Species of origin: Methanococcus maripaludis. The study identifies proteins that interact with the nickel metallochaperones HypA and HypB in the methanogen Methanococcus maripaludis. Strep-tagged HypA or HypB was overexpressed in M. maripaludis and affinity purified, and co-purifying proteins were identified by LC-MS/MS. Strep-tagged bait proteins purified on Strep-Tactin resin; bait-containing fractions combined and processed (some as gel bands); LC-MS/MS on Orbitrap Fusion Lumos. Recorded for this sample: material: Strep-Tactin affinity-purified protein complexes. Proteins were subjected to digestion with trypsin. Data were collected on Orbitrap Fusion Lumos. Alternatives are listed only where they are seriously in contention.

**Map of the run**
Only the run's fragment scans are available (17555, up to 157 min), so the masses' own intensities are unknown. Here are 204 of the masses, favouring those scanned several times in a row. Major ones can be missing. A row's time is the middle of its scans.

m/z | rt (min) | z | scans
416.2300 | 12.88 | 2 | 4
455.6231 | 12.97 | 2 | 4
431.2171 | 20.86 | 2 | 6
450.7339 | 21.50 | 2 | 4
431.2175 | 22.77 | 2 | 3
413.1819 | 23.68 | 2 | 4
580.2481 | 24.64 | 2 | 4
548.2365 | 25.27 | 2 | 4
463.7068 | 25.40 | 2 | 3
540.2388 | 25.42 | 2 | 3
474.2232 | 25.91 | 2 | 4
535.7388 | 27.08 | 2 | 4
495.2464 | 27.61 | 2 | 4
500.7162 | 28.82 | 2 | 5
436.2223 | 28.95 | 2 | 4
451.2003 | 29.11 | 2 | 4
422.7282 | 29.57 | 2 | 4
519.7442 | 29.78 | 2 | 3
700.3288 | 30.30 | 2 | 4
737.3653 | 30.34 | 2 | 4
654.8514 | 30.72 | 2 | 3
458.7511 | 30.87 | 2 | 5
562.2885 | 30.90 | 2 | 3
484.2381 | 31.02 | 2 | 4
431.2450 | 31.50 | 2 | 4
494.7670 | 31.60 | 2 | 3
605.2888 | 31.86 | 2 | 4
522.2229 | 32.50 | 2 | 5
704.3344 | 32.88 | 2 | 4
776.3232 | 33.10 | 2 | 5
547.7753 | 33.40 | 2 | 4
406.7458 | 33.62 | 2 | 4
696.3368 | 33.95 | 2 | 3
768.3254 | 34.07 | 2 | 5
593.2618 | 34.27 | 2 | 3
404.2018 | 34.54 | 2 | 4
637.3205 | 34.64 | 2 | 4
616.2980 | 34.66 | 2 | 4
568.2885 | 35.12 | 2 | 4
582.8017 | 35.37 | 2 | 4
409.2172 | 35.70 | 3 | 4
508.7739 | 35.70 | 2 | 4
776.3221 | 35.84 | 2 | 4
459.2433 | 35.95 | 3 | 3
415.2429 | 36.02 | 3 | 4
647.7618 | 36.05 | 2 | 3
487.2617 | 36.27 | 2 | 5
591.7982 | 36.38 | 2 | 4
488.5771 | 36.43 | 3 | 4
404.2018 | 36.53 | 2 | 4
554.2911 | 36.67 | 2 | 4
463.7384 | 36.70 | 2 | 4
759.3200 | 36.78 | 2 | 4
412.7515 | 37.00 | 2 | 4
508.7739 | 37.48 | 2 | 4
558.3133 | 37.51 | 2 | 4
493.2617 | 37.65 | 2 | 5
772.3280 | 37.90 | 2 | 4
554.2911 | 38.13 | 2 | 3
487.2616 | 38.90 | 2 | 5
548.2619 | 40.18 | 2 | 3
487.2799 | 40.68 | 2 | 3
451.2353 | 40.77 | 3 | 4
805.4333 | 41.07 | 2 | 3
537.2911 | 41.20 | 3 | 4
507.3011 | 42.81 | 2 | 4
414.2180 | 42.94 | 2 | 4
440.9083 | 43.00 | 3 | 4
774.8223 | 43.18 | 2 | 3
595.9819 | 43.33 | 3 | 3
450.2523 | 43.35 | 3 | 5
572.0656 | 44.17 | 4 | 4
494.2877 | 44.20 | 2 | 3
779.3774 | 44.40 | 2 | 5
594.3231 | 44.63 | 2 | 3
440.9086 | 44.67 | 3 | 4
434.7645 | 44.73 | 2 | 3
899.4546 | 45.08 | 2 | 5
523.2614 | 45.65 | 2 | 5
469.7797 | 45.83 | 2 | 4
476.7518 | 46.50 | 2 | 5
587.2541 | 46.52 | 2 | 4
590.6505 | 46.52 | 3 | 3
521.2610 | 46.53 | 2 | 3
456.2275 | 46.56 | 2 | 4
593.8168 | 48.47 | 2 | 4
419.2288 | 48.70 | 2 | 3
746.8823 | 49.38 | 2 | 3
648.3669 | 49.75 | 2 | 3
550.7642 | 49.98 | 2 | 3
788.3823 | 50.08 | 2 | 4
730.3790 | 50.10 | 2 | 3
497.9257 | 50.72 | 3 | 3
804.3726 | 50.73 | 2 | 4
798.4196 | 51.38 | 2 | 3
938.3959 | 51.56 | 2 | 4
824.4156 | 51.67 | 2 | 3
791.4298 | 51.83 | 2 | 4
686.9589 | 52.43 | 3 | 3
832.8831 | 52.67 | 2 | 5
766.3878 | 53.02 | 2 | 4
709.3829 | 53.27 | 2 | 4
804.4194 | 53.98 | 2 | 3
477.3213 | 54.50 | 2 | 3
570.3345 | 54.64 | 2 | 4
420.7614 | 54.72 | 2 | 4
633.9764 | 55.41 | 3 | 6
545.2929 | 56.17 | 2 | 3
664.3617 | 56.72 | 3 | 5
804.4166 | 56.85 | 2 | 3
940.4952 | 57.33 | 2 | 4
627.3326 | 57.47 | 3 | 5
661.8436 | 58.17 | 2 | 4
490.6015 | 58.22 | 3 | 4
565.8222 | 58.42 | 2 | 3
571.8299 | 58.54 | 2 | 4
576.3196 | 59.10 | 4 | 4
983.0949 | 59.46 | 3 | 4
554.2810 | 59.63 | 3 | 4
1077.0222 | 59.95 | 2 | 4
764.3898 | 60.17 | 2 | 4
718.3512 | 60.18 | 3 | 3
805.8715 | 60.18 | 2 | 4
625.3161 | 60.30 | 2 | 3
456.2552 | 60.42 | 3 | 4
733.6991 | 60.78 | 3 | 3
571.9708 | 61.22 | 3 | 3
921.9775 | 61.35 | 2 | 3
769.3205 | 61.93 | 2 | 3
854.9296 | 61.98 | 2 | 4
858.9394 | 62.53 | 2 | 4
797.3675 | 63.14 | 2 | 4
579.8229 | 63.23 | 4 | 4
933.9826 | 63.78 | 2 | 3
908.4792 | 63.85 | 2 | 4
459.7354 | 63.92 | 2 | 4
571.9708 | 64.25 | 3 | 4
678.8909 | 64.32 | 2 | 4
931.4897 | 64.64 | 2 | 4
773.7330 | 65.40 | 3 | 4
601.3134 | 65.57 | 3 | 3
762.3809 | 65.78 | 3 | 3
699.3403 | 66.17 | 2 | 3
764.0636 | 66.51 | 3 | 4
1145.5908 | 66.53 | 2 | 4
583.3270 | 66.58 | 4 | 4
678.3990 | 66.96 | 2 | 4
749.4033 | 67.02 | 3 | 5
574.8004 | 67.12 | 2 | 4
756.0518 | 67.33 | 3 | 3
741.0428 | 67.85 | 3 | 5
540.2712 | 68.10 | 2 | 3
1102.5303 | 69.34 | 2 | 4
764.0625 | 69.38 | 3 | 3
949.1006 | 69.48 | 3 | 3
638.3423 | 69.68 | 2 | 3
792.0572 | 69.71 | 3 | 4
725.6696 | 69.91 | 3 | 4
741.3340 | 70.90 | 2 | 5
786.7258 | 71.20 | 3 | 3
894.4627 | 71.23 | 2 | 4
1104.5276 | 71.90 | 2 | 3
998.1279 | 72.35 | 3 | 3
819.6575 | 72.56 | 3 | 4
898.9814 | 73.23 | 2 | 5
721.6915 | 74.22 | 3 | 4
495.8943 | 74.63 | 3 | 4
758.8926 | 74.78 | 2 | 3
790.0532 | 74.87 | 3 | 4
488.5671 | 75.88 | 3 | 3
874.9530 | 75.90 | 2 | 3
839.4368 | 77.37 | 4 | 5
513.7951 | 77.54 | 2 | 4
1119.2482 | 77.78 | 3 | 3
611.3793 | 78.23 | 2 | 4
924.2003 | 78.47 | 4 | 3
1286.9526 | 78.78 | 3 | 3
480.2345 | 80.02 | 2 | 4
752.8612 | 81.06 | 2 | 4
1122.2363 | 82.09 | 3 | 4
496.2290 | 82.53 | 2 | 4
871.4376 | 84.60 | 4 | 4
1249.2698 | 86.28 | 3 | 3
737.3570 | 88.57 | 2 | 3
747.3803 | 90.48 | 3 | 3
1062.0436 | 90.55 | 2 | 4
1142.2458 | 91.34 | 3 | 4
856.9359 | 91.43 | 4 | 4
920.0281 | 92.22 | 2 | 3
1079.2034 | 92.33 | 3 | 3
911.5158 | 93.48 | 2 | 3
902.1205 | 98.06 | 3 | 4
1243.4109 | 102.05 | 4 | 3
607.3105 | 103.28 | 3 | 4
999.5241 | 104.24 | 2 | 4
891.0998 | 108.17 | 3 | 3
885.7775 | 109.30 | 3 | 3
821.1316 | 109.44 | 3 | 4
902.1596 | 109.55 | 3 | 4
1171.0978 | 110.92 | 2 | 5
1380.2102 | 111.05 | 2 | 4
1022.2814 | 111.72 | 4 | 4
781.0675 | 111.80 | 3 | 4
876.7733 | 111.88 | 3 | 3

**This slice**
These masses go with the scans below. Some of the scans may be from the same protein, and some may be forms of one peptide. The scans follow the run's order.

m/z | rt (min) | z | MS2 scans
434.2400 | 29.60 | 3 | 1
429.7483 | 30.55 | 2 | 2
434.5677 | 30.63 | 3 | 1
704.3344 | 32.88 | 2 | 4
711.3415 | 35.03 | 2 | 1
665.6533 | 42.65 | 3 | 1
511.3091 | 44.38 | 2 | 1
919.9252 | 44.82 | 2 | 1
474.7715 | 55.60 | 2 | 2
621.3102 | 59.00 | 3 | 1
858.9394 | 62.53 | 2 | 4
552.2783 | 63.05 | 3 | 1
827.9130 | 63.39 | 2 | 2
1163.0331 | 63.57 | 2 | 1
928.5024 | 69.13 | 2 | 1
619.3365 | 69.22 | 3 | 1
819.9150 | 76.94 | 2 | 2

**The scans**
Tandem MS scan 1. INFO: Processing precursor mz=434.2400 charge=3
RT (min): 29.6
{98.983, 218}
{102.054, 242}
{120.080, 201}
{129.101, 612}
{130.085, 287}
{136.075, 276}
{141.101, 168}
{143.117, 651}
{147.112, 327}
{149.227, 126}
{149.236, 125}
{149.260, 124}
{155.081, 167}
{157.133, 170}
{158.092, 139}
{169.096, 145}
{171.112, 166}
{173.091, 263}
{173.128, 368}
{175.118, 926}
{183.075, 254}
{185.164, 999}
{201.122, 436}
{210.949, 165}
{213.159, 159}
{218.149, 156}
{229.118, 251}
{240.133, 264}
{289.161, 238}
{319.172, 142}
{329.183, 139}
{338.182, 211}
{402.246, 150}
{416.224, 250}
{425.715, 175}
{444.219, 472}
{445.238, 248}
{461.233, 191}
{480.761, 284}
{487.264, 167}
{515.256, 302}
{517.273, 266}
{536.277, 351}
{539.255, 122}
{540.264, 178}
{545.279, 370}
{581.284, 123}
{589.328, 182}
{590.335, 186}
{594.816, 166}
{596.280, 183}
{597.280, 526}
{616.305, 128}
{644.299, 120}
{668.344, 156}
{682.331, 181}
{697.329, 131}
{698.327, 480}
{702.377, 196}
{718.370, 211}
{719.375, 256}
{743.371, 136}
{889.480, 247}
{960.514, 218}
Match: LVEAGLEKDQAK (prob. 99%)
Source protein: Elongation factor 2 (fusA, Q6LXI2)
Peak labels: 102.05 E immonium | 129.10 y1-H2O | 130.09 y1-NH3 | 147.11 y1 | 185.16 a2 | 201.12 y2-NH3 | 213.16 b2 | 218.15 y2 | 329.18 y3-NH3 | 461.23 y4 | 589.33 y5 | 718.37 y6

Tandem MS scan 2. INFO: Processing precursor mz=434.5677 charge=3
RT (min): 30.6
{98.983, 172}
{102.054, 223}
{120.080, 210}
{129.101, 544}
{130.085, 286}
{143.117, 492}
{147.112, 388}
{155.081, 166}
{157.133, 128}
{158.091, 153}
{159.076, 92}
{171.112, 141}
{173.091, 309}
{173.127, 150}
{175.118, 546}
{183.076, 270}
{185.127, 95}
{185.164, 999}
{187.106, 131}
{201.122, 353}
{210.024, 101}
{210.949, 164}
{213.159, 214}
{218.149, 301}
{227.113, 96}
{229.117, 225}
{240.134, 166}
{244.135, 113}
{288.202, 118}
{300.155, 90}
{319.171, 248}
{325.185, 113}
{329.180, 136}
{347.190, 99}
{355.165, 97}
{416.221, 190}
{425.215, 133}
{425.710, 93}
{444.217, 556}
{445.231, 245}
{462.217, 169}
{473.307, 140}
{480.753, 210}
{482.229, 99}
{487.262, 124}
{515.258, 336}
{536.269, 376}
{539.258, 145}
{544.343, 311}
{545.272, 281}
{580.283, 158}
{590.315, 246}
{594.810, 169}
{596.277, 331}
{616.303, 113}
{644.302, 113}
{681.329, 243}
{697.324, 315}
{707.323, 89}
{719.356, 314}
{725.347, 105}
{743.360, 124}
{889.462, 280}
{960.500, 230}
Against scan 1, the neutral mass is about 0.98 Da heavier. The peaks in common include that scan's b2, y1 and y2. Moved by the same mass: that scan's y4 to 462.22, y5 to 590.32, y6 to 719.36.
Match: LVEAGLEKDQ(+0.98)AK (prob. 99%)
Source protein: Elongation factor 2 (fusA, Q6LXI2)
Peak labels: 102.05 E immonium | 129.10 y1-H2O | 130.09 y1-NH3 | 147.11 y1 | 185.16 a2 | 201.12 y2-NH3 | 213.16 b2 | 218.15 y2 | 300.16 int(VEA) | 329.18 y3-H2O | 347.19 y3 | 445.23 y8++ | 462.22 y4 | 480.75 y9++ | 536.27 y10-H2O++ | 545.27 y10++ | 590.32 y5 | 594.81 y11++ | 719.36 y6 | 889.46 y8 | 960.50 y9

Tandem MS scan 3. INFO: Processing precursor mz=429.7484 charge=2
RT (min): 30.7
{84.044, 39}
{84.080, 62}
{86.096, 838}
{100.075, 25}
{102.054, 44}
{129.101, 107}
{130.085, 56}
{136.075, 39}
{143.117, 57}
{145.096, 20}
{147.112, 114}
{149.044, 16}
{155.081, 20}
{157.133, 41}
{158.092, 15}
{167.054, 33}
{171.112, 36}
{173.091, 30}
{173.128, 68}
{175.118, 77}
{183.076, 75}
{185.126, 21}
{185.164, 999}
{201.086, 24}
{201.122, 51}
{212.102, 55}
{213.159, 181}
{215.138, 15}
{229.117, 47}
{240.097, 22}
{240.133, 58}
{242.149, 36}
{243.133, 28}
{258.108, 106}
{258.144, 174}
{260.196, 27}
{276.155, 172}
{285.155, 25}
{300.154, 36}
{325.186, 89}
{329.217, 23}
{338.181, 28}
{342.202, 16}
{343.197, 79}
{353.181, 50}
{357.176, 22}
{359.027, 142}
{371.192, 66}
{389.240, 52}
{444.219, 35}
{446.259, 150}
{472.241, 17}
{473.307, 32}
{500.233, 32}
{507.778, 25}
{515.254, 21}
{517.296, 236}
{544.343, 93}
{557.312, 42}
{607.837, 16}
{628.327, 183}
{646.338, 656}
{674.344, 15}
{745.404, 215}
Against scan 1, this peptide measures about 442.22 Da lighter. The peaks in common include scan 1's b2 and y1. Shifted by that mass: scan 1's y6 to 276.16 (y2 here).
Match: LVEAGLEK (prob. 99%)
Source protein: Elongation factor 2 (fusA, Q6LXI2)
Peak labels: 84.04 E-H2O immonium | 84.08 K-NH3 immonium | 86.10 L/I immonium | 102.05 E immonium | 129.10 y1-H2O | 130.09 y1-NH3 | 143.12 int(GL-CO) | 147.11 y1 | 171.11 int(GL) | 173.09 int(EA-CO) | 183.08 int(EA-H2O) | 185.16 a2 | 201.09 int(EA) | 201.12 int(VE-CO) | 213.16 b2 | 215.14 int(LE-CO) | 229.12 int(VE) | 240.10 int(EAG-H2O) | 242.15 int(AGL) | 243.13 int(LE) | 258.11 int(EAG) | 258.14 y2-H2O | 276.16 y2 | 300.15 int(VEA) | 342.20 b3 | 357.18 int(VEAG) | 371.19 int(EAGL) | 389.24 y3 | 446.26 y4 | 517.30 y5 | 628.33 y6-H2O | 646.34 y6 | 745.40 y7

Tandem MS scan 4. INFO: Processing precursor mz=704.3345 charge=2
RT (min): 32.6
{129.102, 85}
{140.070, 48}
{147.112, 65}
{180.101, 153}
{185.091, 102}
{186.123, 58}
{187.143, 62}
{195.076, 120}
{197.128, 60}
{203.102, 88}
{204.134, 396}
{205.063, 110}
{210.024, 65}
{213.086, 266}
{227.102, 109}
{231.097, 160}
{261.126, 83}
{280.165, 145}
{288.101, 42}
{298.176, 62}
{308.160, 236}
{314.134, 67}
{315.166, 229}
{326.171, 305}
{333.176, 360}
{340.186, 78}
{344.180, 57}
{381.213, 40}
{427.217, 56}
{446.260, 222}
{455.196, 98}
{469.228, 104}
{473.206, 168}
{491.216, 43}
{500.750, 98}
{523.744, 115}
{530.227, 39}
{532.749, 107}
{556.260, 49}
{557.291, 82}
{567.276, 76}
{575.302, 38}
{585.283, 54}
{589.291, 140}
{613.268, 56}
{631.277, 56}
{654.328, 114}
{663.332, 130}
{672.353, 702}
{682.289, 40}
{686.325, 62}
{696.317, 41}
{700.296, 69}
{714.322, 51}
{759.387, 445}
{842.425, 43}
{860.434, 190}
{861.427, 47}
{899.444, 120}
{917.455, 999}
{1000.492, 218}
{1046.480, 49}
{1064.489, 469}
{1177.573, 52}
Match: ETIM(+15.99)GTSPEIEGK (prob. 99%)
Source protein: Elongation factor 2 (fusA, Q6LXI2)
Peak labels: 129.10 y1-H2O | 147.11 y1 | 185.09 int(SP) | 186.12 y2-H2O | 203.10 a2 | 204.13 y2 | 205.06 int(M(+15.99)G) | 213.09 b2-H2O | 227.10 int(PE) | 231.10 b2 | 261.13 int(IM(+15.99)) | 314.13 int(SPE) | 315.17 y3-H2O | 326.17 b3-H2O | 333.18 y3 | 340.19 int(PEI) | 344.18 b3 | 427.22 b4-CH4SO | 446.26 y4 | 469.23 int(PEIE) | 473.21 b4-H2O | 491.22 b4 | 500.75 y10-CH4SO++ | 523.74 y10-H2O++ | 530.23 b5-H2O | 532.75 y10++ | 557.29 y5-H2O | 575.30 y5 | 585.28 b6-CH4SO | 589.29 y11++ | 631.28 b6-H2O | 672.35 y6 | 759.39 y7 | 842.43 y8-H2O | 860.43 y8 | 899.44 y9-H2O | 917.46 y9 | 1000.49 y10-CH4SO | 1046.48 y10-H2O | 1064.49 y10 | 1177.57 y11

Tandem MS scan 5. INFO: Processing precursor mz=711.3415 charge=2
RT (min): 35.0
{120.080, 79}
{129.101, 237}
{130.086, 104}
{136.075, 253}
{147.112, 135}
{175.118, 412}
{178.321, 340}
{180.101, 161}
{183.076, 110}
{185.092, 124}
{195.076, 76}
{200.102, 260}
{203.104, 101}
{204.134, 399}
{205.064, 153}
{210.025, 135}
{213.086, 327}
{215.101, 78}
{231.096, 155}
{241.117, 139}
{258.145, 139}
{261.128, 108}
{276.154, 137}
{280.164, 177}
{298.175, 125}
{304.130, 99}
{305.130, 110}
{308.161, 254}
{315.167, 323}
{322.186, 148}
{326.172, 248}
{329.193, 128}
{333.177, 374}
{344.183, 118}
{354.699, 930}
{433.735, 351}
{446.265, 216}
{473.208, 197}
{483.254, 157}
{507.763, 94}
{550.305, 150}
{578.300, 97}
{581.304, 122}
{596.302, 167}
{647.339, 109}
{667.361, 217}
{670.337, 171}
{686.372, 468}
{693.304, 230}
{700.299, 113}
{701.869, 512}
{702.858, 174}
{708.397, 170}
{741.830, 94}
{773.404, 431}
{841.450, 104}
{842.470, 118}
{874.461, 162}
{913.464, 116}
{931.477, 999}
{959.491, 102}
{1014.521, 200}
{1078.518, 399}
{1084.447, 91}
Relative to scan 4, this peptide measures about 14.01 Da heavier. Shared peaks include that scan's b2, b3, y1, y2, y3 and y4. Shifted by that mass: scan 4's y6 to 686.37, y7 to 773.40, y8 to 874.46, y9 to 931.48, y10 to 1078.52.
Match: ETIM(+15.99)GTSPE(+14.02)IEGK (prob. 90%)
Source protein: Elongation factor 2 (fusA, Q6LXI2)
Peak labels: 129.10 y1-H2O | 130.09 y1-NH3 | 147.11 y1 | 203.10 a2 | 204.13 y2 | 213.09 b2-H2O | 231.10 b2 | 315.17 y3-H2O | 326.17 b3-H2O | 333.18 y3 | 344.18 b3 | 446.27 y4 | 473.21 b4-H2O | 596.30 y11++ | 686.37 y6 | 773.40 y7 | 874.46 y8 | 913.46 y9-H2O | 931.48 y9 | 1078.52 y10

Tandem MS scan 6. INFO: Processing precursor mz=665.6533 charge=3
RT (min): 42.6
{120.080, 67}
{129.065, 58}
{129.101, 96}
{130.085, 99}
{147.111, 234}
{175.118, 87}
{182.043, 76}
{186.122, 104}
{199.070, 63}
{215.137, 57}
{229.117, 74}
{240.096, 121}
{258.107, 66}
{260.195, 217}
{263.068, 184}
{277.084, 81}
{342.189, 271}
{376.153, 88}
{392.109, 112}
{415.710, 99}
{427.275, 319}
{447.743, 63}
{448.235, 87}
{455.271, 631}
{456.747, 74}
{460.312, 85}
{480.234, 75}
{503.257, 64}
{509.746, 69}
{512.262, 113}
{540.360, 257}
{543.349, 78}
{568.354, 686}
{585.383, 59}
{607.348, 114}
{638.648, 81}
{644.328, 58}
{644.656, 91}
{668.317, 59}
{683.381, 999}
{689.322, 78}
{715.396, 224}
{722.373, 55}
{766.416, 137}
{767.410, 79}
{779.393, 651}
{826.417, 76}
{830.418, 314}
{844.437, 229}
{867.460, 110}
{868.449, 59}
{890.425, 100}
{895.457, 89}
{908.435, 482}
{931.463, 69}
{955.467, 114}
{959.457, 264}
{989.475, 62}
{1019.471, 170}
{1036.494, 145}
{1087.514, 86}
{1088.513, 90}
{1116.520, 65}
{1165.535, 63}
Match: RGQILDM(+15.99)EQEGDM(+15.99)SIIK (prob. 99%)
Source protein: Elongation factor 2 (fusA, Q6LXI2)
Peak labels: 129.10 y1-H2O | 130.09 y1-NH3 | 147.11 y1 | 229.12 int(LD) | 240.10 int(EQ-H2O) | 258.11 int(EQ) | 260.20 y2 | 263.07 int(DM(+15.99)) | 277.08 int(M(+15.99)E) | 342.19 b3 | 376.15 int(LDM(+15.99)) | 392.11 int(DM(+15.99)E) | 415.71 b7++ | 427.28 a4 | 455.27 b4 | 460.31 y4 | 480.23 b8++ | 509.75 y9-H2O++ | 540.36 a5 | 543.35 y5-CH4SO | 568.35 b5 | 607.35 y5 | 683.38 b6 | 715.40 y7-CH4SO | 722.37 y6 | 766.42 b7-CH4SO | 779.39 y7 | 830.42 b7 | 844.44 y8-CH4SO | 890.43 y8-H2O | 895.46 b8-CH4SO | 908.44 y8 | 931.46 a8 | 959.46 b8 | 1019.47 y9-NH3 | 1036.49 y9 | 1087.51 b9 | 1088.51 b9 isotope | 1165.54 y10

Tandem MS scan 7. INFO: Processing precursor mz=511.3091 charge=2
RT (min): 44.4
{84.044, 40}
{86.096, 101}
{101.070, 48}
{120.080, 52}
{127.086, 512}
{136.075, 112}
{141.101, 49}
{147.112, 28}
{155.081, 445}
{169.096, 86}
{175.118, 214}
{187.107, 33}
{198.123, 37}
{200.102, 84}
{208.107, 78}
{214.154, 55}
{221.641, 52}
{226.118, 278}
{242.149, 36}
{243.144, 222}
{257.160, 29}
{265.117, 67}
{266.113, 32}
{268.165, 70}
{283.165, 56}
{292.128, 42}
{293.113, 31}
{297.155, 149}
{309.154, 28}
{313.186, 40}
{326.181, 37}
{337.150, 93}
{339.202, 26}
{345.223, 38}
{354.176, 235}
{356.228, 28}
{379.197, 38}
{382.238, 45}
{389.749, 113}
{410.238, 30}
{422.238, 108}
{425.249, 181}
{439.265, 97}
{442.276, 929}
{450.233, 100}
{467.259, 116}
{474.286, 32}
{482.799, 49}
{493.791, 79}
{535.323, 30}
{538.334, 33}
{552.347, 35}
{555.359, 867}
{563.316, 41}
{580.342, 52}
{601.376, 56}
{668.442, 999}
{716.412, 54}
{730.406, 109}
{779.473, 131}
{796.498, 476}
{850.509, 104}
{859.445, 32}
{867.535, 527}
Match: GPAQIIPAVR (prob. 99%)
Source protein: Elongation factor 2 (fusA, Q6LXI2)
Peak labels: 84.04 Q-NH3 immonium | 86.10 L/I immonium | 101.07 Q immonium | 127.09 a2 | 141.10 int(PA-CO) | 155.08 b2 | 169.10 int(PA) | 175.12 y1 | 198.12 a3 | 200.10 int(AQ) | 208.11 b3-H2O | 214.15 int(QI-CO) | 226.12 b3 | 242.15 int(QI) | 257.16 y2-NH3 | 268.17 int(PAV) | 297.16 int(PAQ) | 313.19 int(AQI) | 326.18 a4 | 337.15 b4-NH3 | 345.22 y3 | 354.18 b4 | 410.24 int(PAQI) | 425.25 y4-NH3 | 439.27 a5 | 442.28 y4 | 450.23 b5-NH3 | 467.26 b5 | 474.29 y9-NH3++ | 482.80 y9++ | 538.33 y5-NH3 | 552.35 a6 | 555.36 y5 | 563.32 b6-NH3 | 580.34 b6 | 668.44 y6 | 779.47 y7-NH3 | 796.50 y7 | 850.51 y8-NH3 | 867.54 y8

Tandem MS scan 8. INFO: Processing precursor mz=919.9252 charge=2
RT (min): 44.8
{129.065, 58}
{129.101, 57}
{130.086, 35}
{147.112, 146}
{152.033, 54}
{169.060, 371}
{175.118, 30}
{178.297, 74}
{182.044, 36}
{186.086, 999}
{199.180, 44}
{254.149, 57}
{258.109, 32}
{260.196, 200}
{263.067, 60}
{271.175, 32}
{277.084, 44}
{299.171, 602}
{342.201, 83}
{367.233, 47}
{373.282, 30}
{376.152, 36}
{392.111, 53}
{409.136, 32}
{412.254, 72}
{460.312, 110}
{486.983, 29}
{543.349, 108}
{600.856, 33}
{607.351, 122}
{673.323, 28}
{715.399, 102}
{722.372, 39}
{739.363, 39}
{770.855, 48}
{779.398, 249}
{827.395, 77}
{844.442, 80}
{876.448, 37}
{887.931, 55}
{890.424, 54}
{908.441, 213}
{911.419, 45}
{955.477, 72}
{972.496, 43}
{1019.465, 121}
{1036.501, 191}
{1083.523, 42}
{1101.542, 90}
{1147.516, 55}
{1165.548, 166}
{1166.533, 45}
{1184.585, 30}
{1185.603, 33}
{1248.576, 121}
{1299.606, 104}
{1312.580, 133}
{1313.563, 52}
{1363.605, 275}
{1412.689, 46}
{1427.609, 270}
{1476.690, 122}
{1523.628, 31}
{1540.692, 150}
Relative to scan 6, the neutral mass is about 156.10 Da lighter. The peaks in common include scan 6's y2, y4, y5, y6, y7, y8, y9 and y10. Moved by the same mass: that scan's b3 to 186.09 (b2 here), b4 to 299.17 (b3 here), b5 to 412.25 (b4 here).
Match: GQILDM(+15.99)EQEGDM(+15.99)SIIK (prob. 99%)
Source protein: Elongation factor 2 (fusA, Q6LXI2)
Peak labels: 129.10 y1-H2O | 130.09 y1-NH3 | 147.11 y1 | 169.06 b2-NH3 | 186.09 b2 | 258.11 int(EQ) | 260.20 y2 | 271.18 a3 | 277.08 int(M(+15.99)E) | 299.17 b3 | 342.20 int(ILD) | 373.28 y3 | 376.15 int(LDM(+15.99)) | 392.11 int(DM(+15.99)E) | 412.25 b4 | 460.31 y4 | 543.35 y5-CH4SO | 607.35 y5 | 715.40 y7-CH4SO | 722.37 y6 | 739.36 b7-CH4SO | 770.86 y13++ | 779.40 y7 | 827.40 y14++ | 844.44 y8-CH4SO | 887.93 precursor-CH4SO++ | 890.42 y8-H2O | 908.44 y8 | 911.42 precursor-NH3++ | 972.50 y9-CH4SO | 1019.47 y9-NH3 | 1036.50 y9 | 1101.54 y10-CH4SO | 1147.52 y10-H2O | 1165.55 y10 | 1248.58 y11-CH4SO | 1312.58 y11 | 1363.61 y12-CH4SO | 1427.61 y12 | 1476.69 y13-CH4SO | 1540.69 y13

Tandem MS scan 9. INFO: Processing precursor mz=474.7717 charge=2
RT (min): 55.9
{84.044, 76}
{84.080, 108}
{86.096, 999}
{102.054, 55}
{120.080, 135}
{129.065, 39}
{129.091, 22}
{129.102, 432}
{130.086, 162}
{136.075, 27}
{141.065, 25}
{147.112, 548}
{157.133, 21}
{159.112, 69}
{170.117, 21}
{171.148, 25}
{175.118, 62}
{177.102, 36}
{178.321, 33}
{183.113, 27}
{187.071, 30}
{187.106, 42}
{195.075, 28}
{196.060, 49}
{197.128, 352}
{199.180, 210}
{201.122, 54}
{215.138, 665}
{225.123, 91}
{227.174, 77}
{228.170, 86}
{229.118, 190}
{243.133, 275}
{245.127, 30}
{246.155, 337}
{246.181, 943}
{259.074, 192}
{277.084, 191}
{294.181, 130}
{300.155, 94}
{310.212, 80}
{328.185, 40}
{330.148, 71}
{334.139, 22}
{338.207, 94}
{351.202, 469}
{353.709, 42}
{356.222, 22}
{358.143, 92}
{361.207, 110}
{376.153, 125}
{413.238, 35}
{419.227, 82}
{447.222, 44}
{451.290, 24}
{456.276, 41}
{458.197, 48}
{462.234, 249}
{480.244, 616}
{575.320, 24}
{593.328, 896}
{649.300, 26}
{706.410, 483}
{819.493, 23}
Match: ELIIEGFK (prob. 99%)
Source protein: Elongation factor 2 (fusA, Q6LXI2)
Peak labels: 84.04 E-H2O immonium | 84.08 K-NH3 immonium | 86.10 L/I immonium | 102.05 a1 | 120.08 F immonium | 129.10 y1-H2O | 130.09 y1-NH3 | 147.11 y1 | 187.07 int(EG) | 199.18 int(LI-CO) | 215.14 a2 | 225.12 b2-H2O | 227.17 int(LI) | 243.13 b2 | 294.18 y2 | 300.16 int(IEG) | 334.14 int(EGF) | 338.21 b3-H2O | 351.20 y3 | 353.71 y6++ | 413.24 int(IIEG) | 447.22 int(IEGF) | 451.29 b4-H2O | 462.23 y4-H2O | 480.24 y4 | 575.32 y5-H2O | 593.33 y5 | 706.41 y6 | 819.49 y7

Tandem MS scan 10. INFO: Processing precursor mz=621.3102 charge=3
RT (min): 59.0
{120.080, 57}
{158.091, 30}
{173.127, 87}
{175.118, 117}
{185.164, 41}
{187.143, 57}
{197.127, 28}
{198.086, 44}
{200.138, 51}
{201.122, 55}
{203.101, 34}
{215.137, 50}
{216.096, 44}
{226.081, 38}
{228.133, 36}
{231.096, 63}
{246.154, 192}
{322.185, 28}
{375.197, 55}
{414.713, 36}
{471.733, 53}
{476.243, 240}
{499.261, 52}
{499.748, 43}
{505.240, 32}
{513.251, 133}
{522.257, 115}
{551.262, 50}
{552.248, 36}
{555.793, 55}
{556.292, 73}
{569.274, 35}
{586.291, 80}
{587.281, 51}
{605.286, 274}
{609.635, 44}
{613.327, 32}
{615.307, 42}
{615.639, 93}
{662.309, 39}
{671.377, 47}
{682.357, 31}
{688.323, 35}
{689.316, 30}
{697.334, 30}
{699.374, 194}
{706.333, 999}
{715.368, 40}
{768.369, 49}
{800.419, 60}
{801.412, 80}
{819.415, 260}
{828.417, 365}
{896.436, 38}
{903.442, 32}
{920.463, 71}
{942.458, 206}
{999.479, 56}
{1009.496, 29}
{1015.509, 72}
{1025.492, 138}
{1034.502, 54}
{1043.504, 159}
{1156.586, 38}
Match: NLRDSLENTLTETEAR (prob. 99%)
Peak labels: 158.09 y1-NH3 | 173.13 int(SL-CO) | 175.12 y1 | 187.14 int(TL-CO) | 197.13 int(TL-H2O) | 198.09 int(NT-H2O) | 200.14 a2 | 201.12 int(SL) | 203.10 int(TE-CO) | 215.14 int(TL) | 216.10 int(NT) | 228.13 b2 | 231.10 int(TE) | 246.15 y2 | 375.20 y3 | 414.71 b7++ | 471.73 b8++ | 476.24 y4 | 499.26 b4 | 513.25 b9-H2O++ | 522.26 b9++ | 586.29 b5 | 605.29 y5 | 615.31 precursor-H2O+++ | 615.64 precursor-NH3+++ | 671.38 a6 | 688.32 y6-H2O | 699.37 b6 | 706.33 y6 | 800.42 a7 | 801.41 y7-H2O | 819.42 y7 | 828.42 b7 | 903.44 y8-NH3 | 920.46 y8 | 942.46 b8 | 1015.51 a9 | 1025.49 b9-H2O | 1034.50 y9 | 1043.50 b9 | 1156.59 b10

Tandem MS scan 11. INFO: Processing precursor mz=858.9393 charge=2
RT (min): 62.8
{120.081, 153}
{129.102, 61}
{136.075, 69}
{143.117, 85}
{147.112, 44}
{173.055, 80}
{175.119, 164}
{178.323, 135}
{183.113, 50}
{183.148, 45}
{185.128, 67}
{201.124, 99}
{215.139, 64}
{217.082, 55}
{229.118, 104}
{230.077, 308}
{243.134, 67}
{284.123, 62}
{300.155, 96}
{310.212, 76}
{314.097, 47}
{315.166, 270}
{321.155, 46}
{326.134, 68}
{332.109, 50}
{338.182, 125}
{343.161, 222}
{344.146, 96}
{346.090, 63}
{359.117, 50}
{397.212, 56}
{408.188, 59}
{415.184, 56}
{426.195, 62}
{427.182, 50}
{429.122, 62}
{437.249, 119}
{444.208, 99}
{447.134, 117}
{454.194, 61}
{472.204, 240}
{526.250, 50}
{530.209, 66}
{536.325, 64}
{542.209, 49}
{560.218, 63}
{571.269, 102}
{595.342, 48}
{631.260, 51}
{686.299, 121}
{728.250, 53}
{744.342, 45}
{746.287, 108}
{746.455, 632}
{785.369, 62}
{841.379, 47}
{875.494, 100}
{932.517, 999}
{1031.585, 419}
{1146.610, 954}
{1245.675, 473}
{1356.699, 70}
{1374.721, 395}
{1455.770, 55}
Match: DGGIEVDVGEPIVVYR (prob. 99%)
Source protein: Elongation factor 2 (fusA, Q6LXI2)
Peak labels: 136.08 Y immonium | 173.06 b2 | 175.12 y1 | 201.12 int(EV-CO) | 215.14 int(IE-CO) | 229.12 int(EV) | 230.08 b3 | 243.13 int(IE) | 284.12 int(GEP) | 300.16 int(GIE) | 310.21 int(PIV) | 315.17 a4 | 321.16 y2-NH3 | 326.13 int(EVD-H2O) | 338.18 y2 | 343.16 b4 | 344.15 int(EVD) | 437.25 y3 | 444.21 a5 | 454.19 b5-H2O | 472.20 b5 | 571.27 b6 | 686.30 b7 | 746.46 y6 | 785.37 b8 | 875.49 y7 | 932.52 y8 | 1031.59 y9 | 1146.61 y10 | 1245.68 y11 | 1374.72 y12

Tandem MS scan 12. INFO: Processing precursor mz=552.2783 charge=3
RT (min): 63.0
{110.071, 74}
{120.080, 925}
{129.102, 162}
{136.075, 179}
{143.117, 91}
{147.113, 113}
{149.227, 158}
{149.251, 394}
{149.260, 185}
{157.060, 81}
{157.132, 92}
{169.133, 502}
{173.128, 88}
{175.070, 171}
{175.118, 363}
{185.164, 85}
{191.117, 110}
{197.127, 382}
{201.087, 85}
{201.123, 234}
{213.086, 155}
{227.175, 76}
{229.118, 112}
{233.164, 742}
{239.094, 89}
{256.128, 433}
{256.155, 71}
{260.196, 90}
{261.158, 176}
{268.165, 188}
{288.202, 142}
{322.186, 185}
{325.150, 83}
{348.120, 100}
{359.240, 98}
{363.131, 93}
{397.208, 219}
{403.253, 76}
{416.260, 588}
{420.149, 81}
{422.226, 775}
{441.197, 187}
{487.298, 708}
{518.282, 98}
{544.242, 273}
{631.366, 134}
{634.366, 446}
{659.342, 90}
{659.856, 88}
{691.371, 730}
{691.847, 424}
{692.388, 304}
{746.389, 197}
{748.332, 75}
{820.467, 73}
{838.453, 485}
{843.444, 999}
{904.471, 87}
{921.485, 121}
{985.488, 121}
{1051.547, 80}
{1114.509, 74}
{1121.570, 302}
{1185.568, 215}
Match: SSVPVAEM(+15.99)FGFAGAIR (prob. 99%)
Source protein: Elongation factor 2 (fusA, Q6LXI2)
Peak labels: 120.08 F immonium | 157.06 b2-H2O | 175.07 b2 | 175.12 y1 | 256.13 b3-H2O | 268.17 int(PVA) | 288.20 y2 | 348.12 int(AEM(+15.99)) | 359.24 y3 | 397.21 int(PVAE) | 416.26 y4 | 487.30 y5 | 544.24 int(PVAEM(+15.99)) | 634.37 y6 | 838.45 y8 | 921.49 y9-CH4SO | 985.49 y9 | 1121.57 y11-CH4SO | 1185.57 y11

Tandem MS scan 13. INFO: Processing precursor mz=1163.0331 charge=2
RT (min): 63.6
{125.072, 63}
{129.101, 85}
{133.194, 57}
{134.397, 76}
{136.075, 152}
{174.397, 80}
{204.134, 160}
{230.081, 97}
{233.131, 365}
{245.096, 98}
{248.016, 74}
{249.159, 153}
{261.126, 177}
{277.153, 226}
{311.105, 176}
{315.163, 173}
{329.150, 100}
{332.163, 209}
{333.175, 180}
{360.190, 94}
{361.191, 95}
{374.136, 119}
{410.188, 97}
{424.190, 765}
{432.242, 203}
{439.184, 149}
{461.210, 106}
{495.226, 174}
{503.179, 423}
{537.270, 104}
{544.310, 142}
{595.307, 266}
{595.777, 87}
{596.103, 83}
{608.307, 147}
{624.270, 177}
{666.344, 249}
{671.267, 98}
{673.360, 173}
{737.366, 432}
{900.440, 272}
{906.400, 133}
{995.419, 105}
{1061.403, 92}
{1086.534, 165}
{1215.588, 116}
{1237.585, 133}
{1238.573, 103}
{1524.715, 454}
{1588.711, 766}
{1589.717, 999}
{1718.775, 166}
Match: LYM(+15.99)IAEPM(+15.99)EESVYAAYVEGK (prob. 99%)
Source protein: Elongation factor 2 (fusA, Q6LXI2)
Peak labels: 129.10 y1-H2O | 136.08 Y immonium | 204.13 y2 | 233.13 int(M(+15.99)I-CO) | 245.10 int(PM(+15.99)) | 249.16 a2 | 261.13 int(M(+15.99)I) | 277.15 b2 | 311.11 int(YM(+15.99)) | 315.16 y3-H2O | 332.16 int(M(+15.99)IA) | 333.18 y3 | 360.19 b3-CH4SO | 374.14 int(EPM(+15.99)) | 424.19 b3 | 432.24 y4 | 495.23 int(YM(+15.99)IA) | 503.18 int(EPM(+15.99)E) | 537.27 b4 | 544.31 b5-CH4SO | 595.31 y5 | 608.31 b5 | 666.34 y6 | 737.37 b6 | 900.44 y8 | 1086.53 y10 | 1215.59 y11 | 1524.72 y14-CH4SO | 1588.71 b13 | 1589.72 b13 isotope

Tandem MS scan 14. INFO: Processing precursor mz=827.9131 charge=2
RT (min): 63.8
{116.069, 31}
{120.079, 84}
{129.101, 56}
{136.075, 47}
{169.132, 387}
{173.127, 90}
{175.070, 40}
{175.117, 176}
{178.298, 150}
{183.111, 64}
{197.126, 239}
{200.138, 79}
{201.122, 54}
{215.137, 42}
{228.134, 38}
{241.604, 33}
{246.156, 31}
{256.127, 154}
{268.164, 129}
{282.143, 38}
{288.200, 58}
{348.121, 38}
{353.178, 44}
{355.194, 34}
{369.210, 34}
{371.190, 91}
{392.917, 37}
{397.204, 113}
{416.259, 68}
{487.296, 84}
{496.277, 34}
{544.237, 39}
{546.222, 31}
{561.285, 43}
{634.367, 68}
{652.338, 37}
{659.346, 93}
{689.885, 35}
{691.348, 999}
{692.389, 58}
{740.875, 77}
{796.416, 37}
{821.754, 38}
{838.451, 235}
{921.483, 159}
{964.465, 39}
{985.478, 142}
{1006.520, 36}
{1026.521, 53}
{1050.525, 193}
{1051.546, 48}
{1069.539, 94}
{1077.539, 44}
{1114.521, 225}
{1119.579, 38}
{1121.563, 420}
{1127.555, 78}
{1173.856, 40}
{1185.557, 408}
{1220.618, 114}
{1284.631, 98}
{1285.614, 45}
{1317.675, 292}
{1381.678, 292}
Same neutral mass as scan 12, at another charge. Recurring here: scan 12's y1, y2, y4, y5, y6, y8, y9 and y11.
Match: SSVPVAEM(+15.99)FGFAGAIR (prob. 99%)
Source protein: Elongation factor 2 (fusA, Q6LXI2)
Peak labels: 120.08 F immonium | 169.13 int(VP-CO) | 175.07 b2 | 175.12 y1 | 197.13 int(VP) | 256.13 b3-H2O | 268.16 int(PVA) | 288.20 y2 | 348.12 int(AEM(+15.99)) | 353.18 b4-H2O | 371.19 b4 | 397.20 int(PVAE) | 416.26 y4 | 487.30 y5 | 544.24 int(PVAEM(+15.99)) | 634.37 y6 | 652.34 b7-H2O | 659.35 y13-CH4SO++ | 691.35 y13++ | 740.88 y14++ | 838.45 y8 | 921.48 y9-CH4SO | 985.48 y9 | 1050.53 y10-CH4SO | 1114.52 y10 | 1121.56 y11-CH4SO | 1185.56 y11 | 1284.63 y12 | 1317.68 y13-CH4SO | 1381.68 y13

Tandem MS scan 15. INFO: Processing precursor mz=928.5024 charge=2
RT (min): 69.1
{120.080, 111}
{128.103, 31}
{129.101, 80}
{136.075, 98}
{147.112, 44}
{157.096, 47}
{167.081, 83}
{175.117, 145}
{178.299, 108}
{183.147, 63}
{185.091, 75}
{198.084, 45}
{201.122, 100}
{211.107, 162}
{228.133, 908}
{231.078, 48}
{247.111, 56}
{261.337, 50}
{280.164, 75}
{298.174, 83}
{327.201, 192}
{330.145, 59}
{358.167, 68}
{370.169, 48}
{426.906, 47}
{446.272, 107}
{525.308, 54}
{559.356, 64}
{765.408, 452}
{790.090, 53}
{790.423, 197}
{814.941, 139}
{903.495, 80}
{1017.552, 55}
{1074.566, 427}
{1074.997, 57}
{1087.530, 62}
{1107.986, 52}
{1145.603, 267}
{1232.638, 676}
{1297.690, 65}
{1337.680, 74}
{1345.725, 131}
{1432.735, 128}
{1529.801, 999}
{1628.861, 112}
Match: VQVPSISAGNIC(+57.02)ALTGLR (prob. 99%)
Source protein: Elongation factor 2 (fusA, Q6LXI2)
Peak labels: 157.10 int(PS-CO) | 167.08 int(PS-H2O) | 175.12 y1 | 185.09 int(PS) | 201.12 int(SI) | 211.11 b2-NH3 | 228.13 b2 | 280.16 int(PSI-H2O) | 298.17 int(PSI) | 327.20 b3 | 446.27 y4 | 559.36 y5 | 765.41 y15++ | 790.42 y7 | 814.94 y16++ | 903.50 y8 | 1017.55 y9 | 1074.57 y10 | 1145.60 y11 | 1232.64 y12 | 1345.73 y13 | 1432.74 y14 | 1529.80 y15 | 1628.86 y16

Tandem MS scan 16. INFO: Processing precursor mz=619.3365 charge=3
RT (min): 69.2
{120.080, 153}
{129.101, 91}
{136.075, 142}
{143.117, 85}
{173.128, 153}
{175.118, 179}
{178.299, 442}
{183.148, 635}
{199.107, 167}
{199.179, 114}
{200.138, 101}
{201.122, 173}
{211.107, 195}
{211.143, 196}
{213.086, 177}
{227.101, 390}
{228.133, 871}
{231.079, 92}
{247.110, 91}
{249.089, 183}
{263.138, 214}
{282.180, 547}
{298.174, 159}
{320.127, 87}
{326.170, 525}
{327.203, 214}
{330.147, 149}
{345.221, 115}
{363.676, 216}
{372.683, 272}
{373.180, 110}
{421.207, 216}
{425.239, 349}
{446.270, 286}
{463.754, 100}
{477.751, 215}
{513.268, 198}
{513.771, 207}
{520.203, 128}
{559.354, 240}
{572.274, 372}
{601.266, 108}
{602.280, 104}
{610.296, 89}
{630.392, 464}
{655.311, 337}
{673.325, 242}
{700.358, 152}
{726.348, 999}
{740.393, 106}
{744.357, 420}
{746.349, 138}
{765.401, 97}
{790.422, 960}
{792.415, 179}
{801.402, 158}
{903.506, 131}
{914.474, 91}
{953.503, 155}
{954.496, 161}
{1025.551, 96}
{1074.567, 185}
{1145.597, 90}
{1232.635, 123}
The same neutral mass as scan 15, at another charge and at about the same time. Shared peaks include scan 15's y4, y5, y7, y8, y10, y11, y12 and y15++.
Match: VQVPSISAGNIC(+57.02)ALTGLR (prob. 99%)
Source protein: Elongation factor 2 (fusA, Q6LXI2)
Peak labels: 175.12 y1 | 200.14 a2 | 211.11 b2-NH3 | 228.13 b2 | 298.17 int(PSI) | 327.20 b3 | 345.22 y3 | 446.27 y4 | 513.27 int(PSISAG) | 559.35 y5 | 630.39 y6 | 765.40 y15++ | 790.42 y7 | 903.51 y8 | 953.50 b10 | 1074.57 y10 | 1145.60 y11 | 1232.64 y12

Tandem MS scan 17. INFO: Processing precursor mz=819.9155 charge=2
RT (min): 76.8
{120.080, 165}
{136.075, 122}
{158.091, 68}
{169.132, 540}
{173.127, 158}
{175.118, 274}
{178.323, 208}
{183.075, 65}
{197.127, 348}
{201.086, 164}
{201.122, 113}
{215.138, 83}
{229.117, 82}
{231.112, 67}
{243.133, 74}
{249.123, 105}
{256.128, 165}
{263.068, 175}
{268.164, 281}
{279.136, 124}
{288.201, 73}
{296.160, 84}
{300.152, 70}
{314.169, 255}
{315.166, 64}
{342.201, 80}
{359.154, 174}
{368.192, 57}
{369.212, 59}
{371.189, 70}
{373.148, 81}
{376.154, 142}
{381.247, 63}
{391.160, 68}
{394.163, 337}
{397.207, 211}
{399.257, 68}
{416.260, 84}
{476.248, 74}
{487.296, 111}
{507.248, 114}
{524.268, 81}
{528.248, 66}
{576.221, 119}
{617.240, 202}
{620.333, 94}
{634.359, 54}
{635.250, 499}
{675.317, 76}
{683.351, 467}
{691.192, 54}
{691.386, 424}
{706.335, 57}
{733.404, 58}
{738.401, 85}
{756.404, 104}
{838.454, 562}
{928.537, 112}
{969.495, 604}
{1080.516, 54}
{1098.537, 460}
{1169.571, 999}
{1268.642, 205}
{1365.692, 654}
Relative to scan 14, this peptide measures about 16.00 Da lighter. The peaks in common include that scan's b4, y1, y2, y4, y5, y6 and y8. Moved by the same mass: scan 14's y9 to 969.50, y10 to 1098.54, y11 to 1169.57, y12 to 1268.64, y13 to 1365.69.
Match: SSVPVAEMFGFAGAIR (prob. 99%)
Source protein: Elongation factor 2 (fusA, Q6LXI2)
Peak labels: 120.08 F immonium | 158.09 y1-NH3 | 169.13 int(VP-CO) | 175.12 y1 | 183.08 int(AE-H2O) | 197.13 int(VP) | 201.09 int(AE) | 256.13 b3-H2O | 268.16 int(PVA) | 288.20 y2 | 300.15 int(VAE) | 371.19 b4 | 397.21 int(PVAE) | 416.26 y4 | 487.30 y5 | 528.25 int(PVAEM) | 634.36 y6 | 675.32 int(PVAEMF) | 683.35 y13++ | 691.39 y7 | 838.45 y8 | 969.50 y9 | 1080.52 y10-H2O | 1098.54 y10 | 1169.57 y11 | 1268.64 y12 | 1365.69 y13

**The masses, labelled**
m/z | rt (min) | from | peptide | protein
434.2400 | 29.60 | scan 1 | LVEAGLEKDQAK | fusA
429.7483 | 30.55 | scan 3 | LVEAGLEK | fusA
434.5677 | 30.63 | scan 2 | LVEAGLEKDQ(+0.98)AK | fusA
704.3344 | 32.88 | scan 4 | ETIM(+15.99)GTSPEIEGK | fusA
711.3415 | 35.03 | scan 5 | ETIM(+15.99)GTSPE(+14.02)IEGK | fusA
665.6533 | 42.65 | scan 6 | RGQILDM(+15.99)EQEGDM(+15.99)SIIK | fusA
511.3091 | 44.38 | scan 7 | GPAQIIPAVR | fusA
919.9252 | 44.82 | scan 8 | GQILDM(+15.99)EQEGDM(+15.99)SIIK | fusA
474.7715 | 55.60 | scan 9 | ELIIEGFK | fusA
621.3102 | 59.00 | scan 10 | NLRDSLENTLTETEAR | -
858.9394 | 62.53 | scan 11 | DGGIEVDVGEPIVVYR | fusA
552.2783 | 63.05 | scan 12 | SSVPVAEM(+15.99)FGFAGAIR | fusA
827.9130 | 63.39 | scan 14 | SSVPVAEM(+15.99)FGFAGAIR | fusA
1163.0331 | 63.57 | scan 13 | LYM(+15.99)IAEPM(+15.99)EESVYAAYVEGK | fusA
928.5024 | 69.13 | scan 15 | VQVPSISAGNIC(+57.02)ALTGLR | fusA
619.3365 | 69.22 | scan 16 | VQVPSISAGNIC(+57.02)ALTGLR | fusA
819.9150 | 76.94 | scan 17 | SSVPVAEMFGFAGAIR | fusA

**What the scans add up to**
- Scans 1, 2, 3, 4, 5, 6, 7, 8, 9, 11, 12, 13, 14, 15, 16 and 17: 11 peptides of Elongation factor 2 (fusA, Q6LXI2). These scans cover residues 347-364, 455-483, 491-510, 528-539, 565-572, 605-614 and 655-687 of its 727 residues.